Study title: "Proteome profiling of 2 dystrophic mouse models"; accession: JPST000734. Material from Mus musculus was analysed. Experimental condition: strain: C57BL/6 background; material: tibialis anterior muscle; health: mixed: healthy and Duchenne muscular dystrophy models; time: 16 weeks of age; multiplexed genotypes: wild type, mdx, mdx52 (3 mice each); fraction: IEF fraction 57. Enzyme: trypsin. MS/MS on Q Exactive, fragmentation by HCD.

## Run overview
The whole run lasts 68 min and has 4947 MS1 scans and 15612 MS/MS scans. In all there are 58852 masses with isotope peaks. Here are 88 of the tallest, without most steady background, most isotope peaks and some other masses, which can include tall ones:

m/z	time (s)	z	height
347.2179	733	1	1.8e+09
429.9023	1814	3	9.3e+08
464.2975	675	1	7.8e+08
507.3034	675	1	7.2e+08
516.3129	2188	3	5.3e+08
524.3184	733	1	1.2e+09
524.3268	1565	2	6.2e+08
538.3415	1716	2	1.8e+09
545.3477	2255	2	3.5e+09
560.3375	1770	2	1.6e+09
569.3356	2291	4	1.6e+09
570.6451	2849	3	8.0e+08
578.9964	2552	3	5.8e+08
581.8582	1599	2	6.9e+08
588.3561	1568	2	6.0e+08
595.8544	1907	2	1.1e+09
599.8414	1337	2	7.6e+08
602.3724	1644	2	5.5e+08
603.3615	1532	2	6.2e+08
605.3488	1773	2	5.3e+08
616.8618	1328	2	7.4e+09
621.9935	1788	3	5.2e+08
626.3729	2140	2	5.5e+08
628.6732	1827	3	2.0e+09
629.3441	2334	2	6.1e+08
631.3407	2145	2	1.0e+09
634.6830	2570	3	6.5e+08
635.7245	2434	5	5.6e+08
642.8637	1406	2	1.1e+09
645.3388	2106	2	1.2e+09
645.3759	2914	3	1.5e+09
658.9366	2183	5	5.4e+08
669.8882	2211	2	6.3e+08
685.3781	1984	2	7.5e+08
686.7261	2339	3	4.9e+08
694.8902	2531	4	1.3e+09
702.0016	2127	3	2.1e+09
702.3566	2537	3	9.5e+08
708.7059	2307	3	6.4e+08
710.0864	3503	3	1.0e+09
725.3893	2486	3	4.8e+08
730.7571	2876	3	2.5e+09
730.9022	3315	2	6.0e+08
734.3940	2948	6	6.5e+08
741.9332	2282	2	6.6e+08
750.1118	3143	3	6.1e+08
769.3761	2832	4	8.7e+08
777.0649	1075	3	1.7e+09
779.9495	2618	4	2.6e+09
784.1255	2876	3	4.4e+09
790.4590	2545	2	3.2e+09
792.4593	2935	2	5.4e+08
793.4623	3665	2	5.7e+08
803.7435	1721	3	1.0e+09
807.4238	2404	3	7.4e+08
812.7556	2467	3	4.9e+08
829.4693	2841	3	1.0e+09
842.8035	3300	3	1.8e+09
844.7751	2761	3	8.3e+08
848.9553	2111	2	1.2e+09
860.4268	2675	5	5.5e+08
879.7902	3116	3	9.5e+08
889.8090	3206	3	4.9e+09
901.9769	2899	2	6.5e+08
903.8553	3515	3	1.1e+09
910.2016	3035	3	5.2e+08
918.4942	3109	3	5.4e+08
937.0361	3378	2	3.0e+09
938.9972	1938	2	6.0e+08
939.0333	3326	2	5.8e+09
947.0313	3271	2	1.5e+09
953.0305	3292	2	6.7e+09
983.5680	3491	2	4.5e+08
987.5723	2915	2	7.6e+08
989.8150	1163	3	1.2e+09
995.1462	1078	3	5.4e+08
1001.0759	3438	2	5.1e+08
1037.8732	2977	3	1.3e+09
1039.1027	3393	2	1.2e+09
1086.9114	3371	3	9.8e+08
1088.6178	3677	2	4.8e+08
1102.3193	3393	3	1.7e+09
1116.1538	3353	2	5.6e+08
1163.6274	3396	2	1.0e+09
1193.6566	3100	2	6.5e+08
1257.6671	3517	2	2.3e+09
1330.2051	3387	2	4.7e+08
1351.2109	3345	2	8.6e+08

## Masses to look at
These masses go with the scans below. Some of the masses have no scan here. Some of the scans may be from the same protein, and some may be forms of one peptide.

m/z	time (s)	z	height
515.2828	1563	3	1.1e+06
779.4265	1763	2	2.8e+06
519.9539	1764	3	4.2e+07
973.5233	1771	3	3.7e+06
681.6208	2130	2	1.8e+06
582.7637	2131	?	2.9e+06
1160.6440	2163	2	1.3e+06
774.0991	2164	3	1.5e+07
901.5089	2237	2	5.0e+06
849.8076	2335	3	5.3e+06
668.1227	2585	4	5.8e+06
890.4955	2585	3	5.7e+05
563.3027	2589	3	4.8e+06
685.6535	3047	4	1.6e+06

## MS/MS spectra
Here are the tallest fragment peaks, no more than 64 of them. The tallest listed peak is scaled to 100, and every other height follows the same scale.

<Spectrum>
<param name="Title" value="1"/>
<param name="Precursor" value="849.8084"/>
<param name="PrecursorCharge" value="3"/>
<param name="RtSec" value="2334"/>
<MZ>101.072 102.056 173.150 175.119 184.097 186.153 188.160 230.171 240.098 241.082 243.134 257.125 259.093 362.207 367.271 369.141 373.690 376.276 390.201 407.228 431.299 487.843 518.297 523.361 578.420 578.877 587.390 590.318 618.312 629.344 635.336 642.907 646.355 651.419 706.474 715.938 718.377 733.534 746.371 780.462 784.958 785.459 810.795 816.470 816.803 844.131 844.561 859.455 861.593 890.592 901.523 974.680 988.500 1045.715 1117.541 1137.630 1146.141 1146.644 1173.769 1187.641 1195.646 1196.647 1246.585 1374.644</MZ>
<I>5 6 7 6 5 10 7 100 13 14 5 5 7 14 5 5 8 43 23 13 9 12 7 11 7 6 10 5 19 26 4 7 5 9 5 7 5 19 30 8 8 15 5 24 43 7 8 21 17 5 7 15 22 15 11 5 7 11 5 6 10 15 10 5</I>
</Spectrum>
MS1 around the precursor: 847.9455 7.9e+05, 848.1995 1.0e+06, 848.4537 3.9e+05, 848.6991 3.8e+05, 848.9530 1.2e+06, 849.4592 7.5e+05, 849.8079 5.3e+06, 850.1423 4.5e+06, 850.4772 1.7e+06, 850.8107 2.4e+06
Peptide: [+229.1629]-C[+57.0215]K[+100.0160]QLEEEQQALQK[+229.1629]K[+229.1629]
Confidence: 90%
Fragment matches: 230.171 is whole tag, 376.276 is y1, 746.371 is b3, 390.201 is b1, 988.500 is b5, 859.455 is b4, 733.534 is y2, 618.312 is b2, 861.593 is y3, 1045.715 is y5, 974.680 is y4, 362.207 is a1, 241.082 is EE-H2O internal, 487.843 is y4 2+, 523.361 is y5 2+, 1117.541 is b6, 587.390 is y6 2+, 1246.585 is b7, 651.419 is y7 2+, 431.299 is y3 2+, 373.690 is b3 2+, 780.462 is y9 2+, 844.561 is y3-NH3, 715.938 is y8 2+, 642.907 is y7-NH3 2+, 901.523 is y11 2+, 259.093 is EE internal, 844.131 is prec-NH3 3+, 578.877 is y6-NH3 2+, 102.056 is immonium E, 718.377 is a3, 1173.769 is y6, 590.318 is a2, 367.271 is y2 2+, 101.072 is immonium Q, 1374.644 is b8, 243.134 is LE internal, 257.125 is QQ internal

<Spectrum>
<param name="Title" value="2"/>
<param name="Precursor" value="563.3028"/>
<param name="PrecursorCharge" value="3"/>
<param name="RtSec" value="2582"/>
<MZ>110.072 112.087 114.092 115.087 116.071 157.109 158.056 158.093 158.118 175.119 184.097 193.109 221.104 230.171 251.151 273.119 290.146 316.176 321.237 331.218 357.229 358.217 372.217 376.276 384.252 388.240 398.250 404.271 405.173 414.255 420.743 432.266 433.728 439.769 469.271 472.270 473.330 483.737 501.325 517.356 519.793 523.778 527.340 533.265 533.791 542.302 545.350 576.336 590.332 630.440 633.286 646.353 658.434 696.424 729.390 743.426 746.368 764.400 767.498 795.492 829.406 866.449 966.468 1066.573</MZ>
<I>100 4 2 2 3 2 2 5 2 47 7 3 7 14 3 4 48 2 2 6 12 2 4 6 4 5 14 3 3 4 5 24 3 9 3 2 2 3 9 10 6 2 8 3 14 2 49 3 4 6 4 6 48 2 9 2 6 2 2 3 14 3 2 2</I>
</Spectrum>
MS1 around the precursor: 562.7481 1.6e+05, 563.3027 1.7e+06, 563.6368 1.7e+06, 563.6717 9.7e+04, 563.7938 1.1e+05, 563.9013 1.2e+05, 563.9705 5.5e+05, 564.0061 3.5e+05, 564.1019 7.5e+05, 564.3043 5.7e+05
Peptide: [+229.1629]-TTLLHM[+15.9949]LK[+100.0160]DDR
Confidence: 90%
Fragment matches: 110.072 is immonium H, 545.350 is b3, 290.146 is y2, 658.434 is b4, 175.119 is y1, 432.266 is b2, 829.406 is y6-CH4SO, 398.250 is b5 2+, 230.171 is whole tag, 517.356 is a3, 527.340 is b3-H2O, 630.440 is a4, 331.218 is b1, 746.368 is y5, 158.093 is y1-NH3, 414.255 is b2-H2O, 633.286 is y4, 273.119 is y2-NH3, 112.087 is immonium R-NH3, 405.173 is y3, 795.492 is b5, 251.151 is LH internal, 404.271 is a2, 966.468 is y7-CH4SO, 767.498 is a5, 157.109 is y1-H2O

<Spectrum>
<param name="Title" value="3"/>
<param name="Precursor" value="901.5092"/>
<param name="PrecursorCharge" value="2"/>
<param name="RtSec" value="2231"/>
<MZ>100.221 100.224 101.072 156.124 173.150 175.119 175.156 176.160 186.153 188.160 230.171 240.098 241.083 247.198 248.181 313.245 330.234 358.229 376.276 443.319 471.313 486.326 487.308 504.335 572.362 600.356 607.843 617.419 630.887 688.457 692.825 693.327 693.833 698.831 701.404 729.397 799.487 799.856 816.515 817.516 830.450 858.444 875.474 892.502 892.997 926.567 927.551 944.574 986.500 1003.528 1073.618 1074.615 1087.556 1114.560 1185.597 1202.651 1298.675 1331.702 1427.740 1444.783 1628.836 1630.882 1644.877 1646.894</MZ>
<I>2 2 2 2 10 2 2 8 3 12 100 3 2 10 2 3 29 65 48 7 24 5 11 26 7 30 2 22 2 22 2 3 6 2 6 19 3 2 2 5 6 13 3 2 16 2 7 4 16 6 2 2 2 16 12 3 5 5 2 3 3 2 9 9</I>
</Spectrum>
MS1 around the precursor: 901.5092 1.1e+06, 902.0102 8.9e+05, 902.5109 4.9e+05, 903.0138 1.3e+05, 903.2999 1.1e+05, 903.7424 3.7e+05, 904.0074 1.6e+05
Peptide: [+229.1629]-QLEEEQQALQK[+229.1629]
Confidence: 99%
Fragment matches: 230.171 is whole tag, 358.229 is b1, 376.276 is y1, 600.356 is b3, 330.234 is a1, 504.335 is y2, 471.313 is b2, 688.457 is y4, 617.419 is y3, 729.397 is b4, 986.500 is b6, 1114.560 is b7, 892.997 is prec-NH3 2+, 858.444 is b5, 1185.597 is b8, 487.308 is y2-NH3, 572.362 is a3, 443.319 is a2, 927.551 is y6-NH3, 701.404 is a4, 830.450 is a5, 1331.702 is y9, 1298.675 is b9, 486.326 is y2-H2O, 944.574 is y6, 1202.651 is y8, 799.487 is y5-NH3, 1444.783 is y10, 1074.615 is y7 M+1, 892.502 is prec-H2O 2+, 816.515 is y5, 101.072 is immonium Q, 1073.618 is y7

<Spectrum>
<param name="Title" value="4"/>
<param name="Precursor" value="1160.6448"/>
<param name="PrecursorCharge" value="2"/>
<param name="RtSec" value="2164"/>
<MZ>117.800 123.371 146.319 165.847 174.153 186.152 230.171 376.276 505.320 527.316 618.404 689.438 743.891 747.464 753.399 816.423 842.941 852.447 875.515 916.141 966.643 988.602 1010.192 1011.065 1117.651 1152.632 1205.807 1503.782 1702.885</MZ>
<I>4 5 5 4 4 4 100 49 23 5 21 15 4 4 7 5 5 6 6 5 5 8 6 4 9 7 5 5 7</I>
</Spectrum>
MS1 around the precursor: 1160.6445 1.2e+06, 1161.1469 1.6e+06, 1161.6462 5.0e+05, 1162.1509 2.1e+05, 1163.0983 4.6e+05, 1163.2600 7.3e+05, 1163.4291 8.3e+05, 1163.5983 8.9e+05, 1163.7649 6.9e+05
Peptide: [+229.1629]-C[+57.0215]K[+229.1629]QLEEEQQALQ[+0.9840]K[+229.1629]
Confidence: 99%
Fragment matches: 230.171 is whole tag, 376.276 is y1, 505.320 is y2, 618.404 is y3, 689.438 is y4, 1117.651 is b5, 988.602 is b4, 1702.885 is b10, 875.515 is b3, 1503.782 is b8, 816.423 is b9 2+, 842.941 is b10-H2O 2+, 747.464 is b2, 743.891 is b8-NH3 2+

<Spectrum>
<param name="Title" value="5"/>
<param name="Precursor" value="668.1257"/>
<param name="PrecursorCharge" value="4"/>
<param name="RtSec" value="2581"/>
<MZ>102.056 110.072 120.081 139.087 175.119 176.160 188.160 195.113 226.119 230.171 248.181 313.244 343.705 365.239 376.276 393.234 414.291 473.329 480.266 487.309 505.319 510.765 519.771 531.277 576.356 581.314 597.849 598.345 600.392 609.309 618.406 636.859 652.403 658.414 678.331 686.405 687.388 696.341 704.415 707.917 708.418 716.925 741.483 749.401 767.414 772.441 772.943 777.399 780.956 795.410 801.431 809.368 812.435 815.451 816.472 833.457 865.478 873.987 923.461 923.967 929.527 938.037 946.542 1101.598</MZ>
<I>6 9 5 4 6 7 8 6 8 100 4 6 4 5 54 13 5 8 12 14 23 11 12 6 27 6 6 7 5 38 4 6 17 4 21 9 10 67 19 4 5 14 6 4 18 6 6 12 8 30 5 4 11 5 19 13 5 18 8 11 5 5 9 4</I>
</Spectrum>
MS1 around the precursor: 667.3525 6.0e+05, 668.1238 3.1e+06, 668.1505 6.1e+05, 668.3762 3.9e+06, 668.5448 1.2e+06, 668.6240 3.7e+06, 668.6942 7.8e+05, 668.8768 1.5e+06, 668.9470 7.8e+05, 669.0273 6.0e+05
Peptide: YSESVK[+229.1629]DAQEK[+229.1629]LEQAEK[+229.1629]
Confidence: 90%
Fragment matches: 230.171 is whole tag, 376.276 is y1, 576.356 is y3, 505.319 is y2, 816.472 is y10 2+, 704.415 is y4, 873.987 is y11 2+, 652.403 is y7 2+, 716.925 is y8 2+, 487.309 is y2-H2O, 833.457 is y5, 519.771 is b7 2+, 510.765 is b7-H2O 2+, 687.388 is y4-NH3, 686.405 is y4-H2O, 946.542 is y6, 780.956 is y9 2+, 102.056 is immonium E, 772.943 is y9-NH3 2+ M+1, 772.441 is y9-NH3 2+, 865.478 is y11-NH3 2+, 708.418 is y8-NH3 2+, 600.392 is EK[+229.1629]L internal, 815.451 is y5-H2O, 707.917 is y8-H2O 2+, 343.705 is y4-H2O 2+

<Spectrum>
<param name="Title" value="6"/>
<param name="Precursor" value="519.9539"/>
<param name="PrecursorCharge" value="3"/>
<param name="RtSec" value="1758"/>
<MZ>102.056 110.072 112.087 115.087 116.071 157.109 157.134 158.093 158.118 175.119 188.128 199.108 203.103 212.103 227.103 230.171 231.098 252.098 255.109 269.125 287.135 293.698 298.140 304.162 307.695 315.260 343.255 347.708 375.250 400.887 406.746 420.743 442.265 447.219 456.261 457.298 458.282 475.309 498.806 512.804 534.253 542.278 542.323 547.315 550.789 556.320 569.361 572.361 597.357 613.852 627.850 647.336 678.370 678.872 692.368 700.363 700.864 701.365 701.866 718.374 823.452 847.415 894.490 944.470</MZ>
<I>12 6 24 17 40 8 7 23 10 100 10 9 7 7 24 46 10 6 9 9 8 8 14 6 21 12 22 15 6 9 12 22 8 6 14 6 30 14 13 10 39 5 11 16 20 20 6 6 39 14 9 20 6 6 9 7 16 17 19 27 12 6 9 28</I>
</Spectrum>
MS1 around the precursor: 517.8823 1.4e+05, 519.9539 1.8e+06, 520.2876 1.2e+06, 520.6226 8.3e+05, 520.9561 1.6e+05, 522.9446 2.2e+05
Peptide: [+229.1629]-IDRPEAISE[+14.0157]ER
Confidence: 90%
Fragment matches: 175.119 is y1, 230.171 is whole tag, 534.253 is y4, 597.357 is b3-NH3, 458.282 is b2, 944.470 is y8, 718.374 is y6, 112.087 is immonium R-NH3, 227.103 is PE internal, 158.093 is y1-NH3, 343.255 is b1, 420.743 is b5 2+, 307.695 is b3 2+, 647.336 is y5, 556.320 is b8 2+, 550.789 is y9 2+, 547.315 is b8-H2O 2+, 347.708 is b4-NH3 2+, 456.261 is b6 2+, 298.140 is PEA internal, 315.260 is a1, 102.056 is immonium E, 823.452 is b5-NH3, 512.804 is b7 2+, 231.098 is SE[+14.0157] internal, 199.108 is PE-CO internal, 627.850 is b9 2+, 692.368 is b10 2+, 894.490 is b6-NH3, 157.109 is y1-H2O, 287.135 is y2-NH3, 700.363 is y6-H2O, 203.103 is SE[+14.0157]-CO internal, 447.219 is y3, 847.415 is y7, 304.162 is y2, 542.278 is y9-NH3 2+

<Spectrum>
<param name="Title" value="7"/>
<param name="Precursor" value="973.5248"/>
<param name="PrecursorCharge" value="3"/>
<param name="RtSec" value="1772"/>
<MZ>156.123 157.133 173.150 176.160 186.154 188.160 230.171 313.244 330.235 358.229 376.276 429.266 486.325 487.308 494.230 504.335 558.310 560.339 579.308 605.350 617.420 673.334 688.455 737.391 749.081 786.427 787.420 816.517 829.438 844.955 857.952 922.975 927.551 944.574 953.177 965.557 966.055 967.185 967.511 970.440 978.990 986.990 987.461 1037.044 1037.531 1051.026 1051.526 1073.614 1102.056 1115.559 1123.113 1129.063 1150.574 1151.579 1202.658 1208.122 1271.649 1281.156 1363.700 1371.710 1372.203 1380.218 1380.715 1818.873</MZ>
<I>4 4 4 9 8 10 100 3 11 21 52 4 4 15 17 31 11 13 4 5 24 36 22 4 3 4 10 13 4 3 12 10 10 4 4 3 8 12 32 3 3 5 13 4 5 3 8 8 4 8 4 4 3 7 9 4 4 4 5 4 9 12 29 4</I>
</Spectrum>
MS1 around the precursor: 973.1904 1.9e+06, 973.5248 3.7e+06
Compared with scan 3, this peptide measures about 1116.55 Da heavier. Recurring here: scan 3's y1, y2, y3, y4, y5, y6, y7 and y8.
Peptide: [+229.1629]-QAEDRC[+57.0215]K[+229.1629]QLEEEQQALQK[+229.1629]
Confidence: 99%
Fragment matches: 230.171 is whole tag, 376.276 is y1, 673.334 is b4, 504.335 is y2, 617.420 is y3, 688.455 is y4, 358.229 is b1, 487.308 is y2-NH3, 816.517 is y5, 330.235 is a1, 558.310 is b3, 927.551 is y6-NH3, 1202.658 is y8, 1073.614 is y7, 1151.579 is b15 2+, 1208.122 is b16 2+, 429.266 is b2, 829.438 is b5, 944.574 is y6, 486.325 is y2-H2O, 978.990 is b12-H2O 2+, 965.557 is y12 2+

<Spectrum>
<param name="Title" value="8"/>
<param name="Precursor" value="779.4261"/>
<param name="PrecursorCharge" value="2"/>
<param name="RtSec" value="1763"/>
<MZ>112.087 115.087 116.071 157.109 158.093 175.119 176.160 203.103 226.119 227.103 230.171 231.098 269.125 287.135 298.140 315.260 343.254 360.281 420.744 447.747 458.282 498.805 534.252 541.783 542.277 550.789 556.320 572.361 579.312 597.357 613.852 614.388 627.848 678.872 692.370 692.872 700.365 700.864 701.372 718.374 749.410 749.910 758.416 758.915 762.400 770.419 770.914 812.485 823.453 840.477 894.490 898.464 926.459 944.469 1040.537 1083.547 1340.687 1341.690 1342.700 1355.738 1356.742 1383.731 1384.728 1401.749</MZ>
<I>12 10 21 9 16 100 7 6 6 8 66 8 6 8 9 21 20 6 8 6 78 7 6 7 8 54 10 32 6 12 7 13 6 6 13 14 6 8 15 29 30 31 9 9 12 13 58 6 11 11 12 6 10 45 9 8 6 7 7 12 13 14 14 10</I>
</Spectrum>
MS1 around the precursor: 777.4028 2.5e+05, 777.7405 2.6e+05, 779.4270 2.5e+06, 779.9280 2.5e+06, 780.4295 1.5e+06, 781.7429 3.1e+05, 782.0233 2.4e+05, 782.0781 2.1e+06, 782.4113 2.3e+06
Same neutral mass as scan 6, in a different charge state and at about the same time. Recurring here: that scan's b8 2+, b9 2+, b10 2+, y1, y4, y6, y8 and y9 2+.
Peptide: [+229.1629]-IDRPEAISE[+14.0157]ER
Confidence: 90%
Fragment matches: 175.119 is y1, 458.282 is b2, 230.171 is whole tag, 770.914 is prec-NH3 2+, 550.789 is y9 2+, 944.469 is y8, 718.374 is y6, 315.260 is a1, 343.254 is b1, 158.093 is y1-NH3, 1384.728 is b10 M+1, 692.872 is b10 2+ M+1, 1383.731 is b10, 770.419 is prec-H2O 2+, 1356.742 is a10 M+1, 692.370 is b10 2+, 614.388 is b3, 894.490 is b6-NH3, 112.087 is immonium R-NH3, 1355.738 is a10, 597.357 is b3-NH3, 840.477 is b5, 823.453 is b5-NH3, 926.459 is y8-H2O, 556.320 is b8 2+, 157.109 is y1-H2O, 298.140 is PEA internal, 231.098 is SE[+14.0157] internal, 542.277 is y9-NH3 2+, 287.135 is y2-NH3, 227.103 is PE internal, 420.744 is b5 2+, 1083.547 is y9-NH3, 541.783 is y9-H2O 2+, 203.103 is SE[+14.0157]-CO internal, 447.747 is b6-NH3 2+, 627.848 is b9 2+, 534.252 is y4, 812.485 is a5, 700.365 is y6-H2O

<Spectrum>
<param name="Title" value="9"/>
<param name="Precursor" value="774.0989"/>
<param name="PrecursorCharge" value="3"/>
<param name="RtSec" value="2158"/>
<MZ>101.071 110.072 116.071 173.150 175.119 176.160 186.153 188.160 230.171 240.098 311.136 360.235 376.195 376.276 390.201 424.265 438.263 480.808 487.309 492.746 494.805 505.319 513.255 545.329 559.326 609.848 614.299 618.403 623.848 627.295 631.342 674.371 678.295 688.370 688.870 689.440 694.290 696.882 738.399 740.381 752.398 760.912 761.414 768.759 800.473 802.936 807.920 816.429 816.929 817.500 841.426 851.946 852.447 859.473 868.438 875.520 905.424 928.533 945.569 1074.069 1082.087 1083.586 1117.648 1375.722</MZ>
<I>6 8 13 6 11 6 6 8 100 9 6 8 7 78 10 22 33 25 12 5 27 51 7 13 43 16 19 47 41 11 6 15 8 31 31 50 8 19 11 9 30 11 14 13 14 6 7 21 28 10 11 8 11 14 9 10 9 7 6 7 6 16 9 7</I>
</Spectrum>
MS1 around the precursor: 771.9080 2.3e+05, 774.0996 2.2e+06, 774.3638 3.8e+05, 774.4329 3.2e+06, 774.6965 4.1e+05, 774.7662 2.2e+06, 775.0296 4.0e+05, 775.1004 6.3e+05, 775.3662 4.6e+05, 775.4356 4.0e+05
The same neutral mass as scan 4, in a different charge state and at about the same time. Recurring here: that scan's b3, b5, b9 2+, y1, y2, y3 and y4.
Peptide: [+229.1629]-C[+57.0215]K[+229.1629]QLEEEQQALQ[+0.9840]K[+229.1629]
Confidence: 99%
Fragment matches: 230.171 is whole tag, 376.276 is y1, 505.319 is y2, 689.440 is y4, 618.403 is y3, 559.326 is b5 2+, 623.848 is b6 2+, 438.263 is b3 2+, 688.870 is b7 2+ M+1, 688.370 is b7 2+, 752.398 is b8 2+, 816.929 is b9 2+ M+1, 494.805 is b4 2+, 816.429 is b9 2+, 800.473 is y5-NH3, 487.309 is y2-H2O, 852.447 is b10 2+ M+1, 817.500 is y5, 875.520 is b3, 390.201 is b1, 1117.648 is b5, 851.946 is b10 2+, 928.533 is y6-NH3, 1375.722 is b7, 807.920 is b9-NH3 2+, 101.071 is immonium Q

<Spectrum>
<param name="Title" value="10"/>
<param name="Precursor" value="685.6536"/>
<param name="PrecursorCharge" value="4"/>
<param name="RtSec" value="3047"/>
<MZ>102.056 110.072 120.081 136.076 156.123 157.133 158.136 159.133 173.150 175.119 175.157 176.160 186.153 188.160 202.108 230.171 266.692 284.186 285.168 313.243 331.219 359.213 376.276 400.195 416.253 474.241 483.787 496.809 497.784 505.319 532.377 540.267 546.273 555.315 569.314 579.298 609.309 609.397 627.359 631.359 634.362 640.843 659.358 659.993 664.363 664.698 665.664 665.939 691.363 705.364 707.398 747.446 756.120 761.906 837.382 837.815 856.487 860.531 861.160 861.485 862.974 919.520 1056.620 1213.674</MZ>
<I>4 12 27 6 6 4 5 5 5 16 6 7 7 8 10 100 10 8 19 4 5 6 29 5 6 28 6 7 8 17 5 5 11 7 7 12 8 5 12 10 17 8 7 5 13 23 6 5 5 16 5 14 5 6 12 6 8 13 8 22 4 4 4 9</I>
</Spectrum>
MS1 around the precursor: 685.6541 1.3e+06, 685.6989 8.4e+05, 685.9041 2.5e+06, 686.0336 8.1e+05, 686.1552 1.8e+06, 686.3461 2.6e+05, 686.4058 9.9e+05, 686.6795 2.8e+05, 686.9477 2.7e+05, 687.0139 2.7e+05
Peptide: [+229.1629]-EDK[+229.1629]YE[+14.0157]E[+14.0157]EIK[+229.1629]LLEEK[+229.1629]
Confidence: 80%
Other contenders: [+229.1629]-EDK[+229.1629]YE[+14.0157]EE[+14.0157]IK[+229.1629]LLEEK[+229.1629] [10%]
Fragment matches, taking the likeliest candidate: 230.171 is whole tag, 376.276 is y1, 474.241 is b2, 505.319 is y2, 634.362 is y3, 705.364 is b7 2+, 747.446 is y4, 860.531 is y5, 627.359 is b9 3+, 497.784 is b4 2+, 640.843 is b6 2+, 569.314 is b5 2+, 761.906 is b8 2+, 359.213 is b1, 416.253 is b3 2+, 136.076 is immonium Y, 665.939 is y7 2+, 331.219 is a1, 609.397 is y6 2+, 756.120 is y12 3+, 102.056 is immonium E

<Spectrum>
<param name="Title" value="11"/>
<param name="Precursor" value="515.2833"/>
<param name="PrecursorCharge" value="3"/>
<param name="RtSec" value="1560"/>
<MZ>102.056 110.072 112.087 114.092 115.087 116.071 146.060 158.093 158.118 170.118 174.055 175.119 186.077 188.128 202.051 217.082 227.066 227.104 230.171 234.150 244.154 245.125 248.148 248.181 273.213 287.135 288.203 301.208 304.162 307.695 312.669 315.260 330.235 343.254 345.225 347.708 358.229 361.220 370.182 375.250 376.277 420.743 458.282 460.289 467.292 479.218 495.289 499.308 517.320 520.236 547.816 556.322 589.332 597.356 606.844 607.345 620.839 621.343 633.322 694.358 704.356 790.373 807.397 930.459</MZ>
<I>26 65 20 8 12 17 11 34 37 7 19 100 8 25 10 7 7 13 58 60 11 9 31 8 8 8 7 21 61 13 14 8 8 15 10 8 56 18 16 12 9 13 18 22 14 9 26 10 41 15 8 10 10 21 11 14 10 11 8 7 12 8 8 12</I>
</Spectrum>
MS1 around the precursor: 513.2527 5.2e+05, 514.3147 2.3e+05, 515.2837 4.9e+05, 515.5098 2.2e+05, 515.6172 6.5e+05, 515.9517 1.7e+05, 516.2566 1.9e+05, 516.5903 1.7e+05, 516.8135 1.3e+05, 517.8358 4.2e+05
Compared with scan 8, this peptide measures about 14.01 Da lighter. Shared peaks include that scan's b1, b2, b5 2+, b8 2+ and y1. Shifted by that mass, divided by the ion's charge: scan 8's b9 2+ to 620.839, y4 to 520.236, y6 to 704.356, y8 to 930.459.
Peptide: [+229.1629]-IDRPEAISEER
Confidence: 99%
Fragment matches: 175.119 is y1, 304.162 is y2, 230.171 is whole tag, 158.093 is y1-NH3, 102.056 is immonium E, 597.356 is b3-NH3, 112.087 is immonium R-NH3, 458.282 is b2, 520.236 is y4, 343.254 is b1, 307.695 is b3 2+, 420.743 is b5 2+, 930.459 is y8, 704.356 is y6, 621.343 is b9 2+ M+1, 620.839 is b9 2+, 556.322 is b8 2+, 315.260 is a1, 287.135 is y2-NH3, 633.322 is y5, 347.708 is b4-NH3 2+

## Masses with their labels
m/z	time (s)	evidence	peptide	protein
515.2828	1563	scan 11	[+229.1629]-IDRPEAISEER	Sar1b
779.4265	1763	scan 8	[+229.1629]-IDRPEAISE[+14.0157]ER	Sar1b
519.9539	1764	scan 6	[+229.1629]-IDRPEAISE[+14.0157]ER	Sar1b
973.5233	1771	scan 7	[+229.1629]-QAEDRC[+57.0215]K[+229.1629]QLEEEQQALQK[+229.1629]	Tpm2
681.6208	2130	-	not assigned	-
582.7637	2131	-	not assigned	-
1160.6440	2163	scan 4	[+229.1629]-C[+57.0215]K[+229.1629]QLEEEQQALQ[+0.9840]K[+229.1629]	Tpm2
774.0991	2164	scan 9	[+229.1629]-C[+57.0215]K[+229.1629]QLEEEQQALQ[+0.9840]K[+229.1629]	Tpm2
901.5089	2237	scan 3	[+229.1629]-QLEEEQQALQK[+229.1629]	Tpm2
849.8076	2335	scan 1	[+229.1629]-C[+57.0215]K[+100.0160]QLEEEQQALQK[+229.1629]K[+229.1629]	Tpm2
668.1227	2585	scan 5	YSESVK[+229.1629]DAQEK[+229.1629]LEQAEK[+229.1629]	Tpm2
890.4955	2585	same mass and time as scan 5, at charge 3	YSESVK[+229.1629]DAQEK[+229.1629]LEQAEK[+229.1629]	Tpm2
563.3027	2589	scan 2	[+229.1629]-TTLLHM[+15.9949]LK[+100.0160]DDR	Sar1b
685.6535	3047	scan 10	[+229.1629]-EDK[+229.1629]YE[+14.0157]E[+14.0157]EIK[+229.1629]LLEEK[+229.1629] (site uncertain)	Tpm2

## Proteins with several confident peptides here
- Scans 1, 3, 4, 5, 7, 9 and 10: 6 peptides of Tropomyosin beta chain (Tpm2, P58774). These scans cover residues 31-49, 60-76 and 218-231 of its 284 residues.
- Scans 2, 6, 8 and 11: 2 peptides of Small COPII coat GTPase SAR1B (Sar1b, Q9CQC9). These scans cover residues 39-49 and 136-146 of its 198 residues.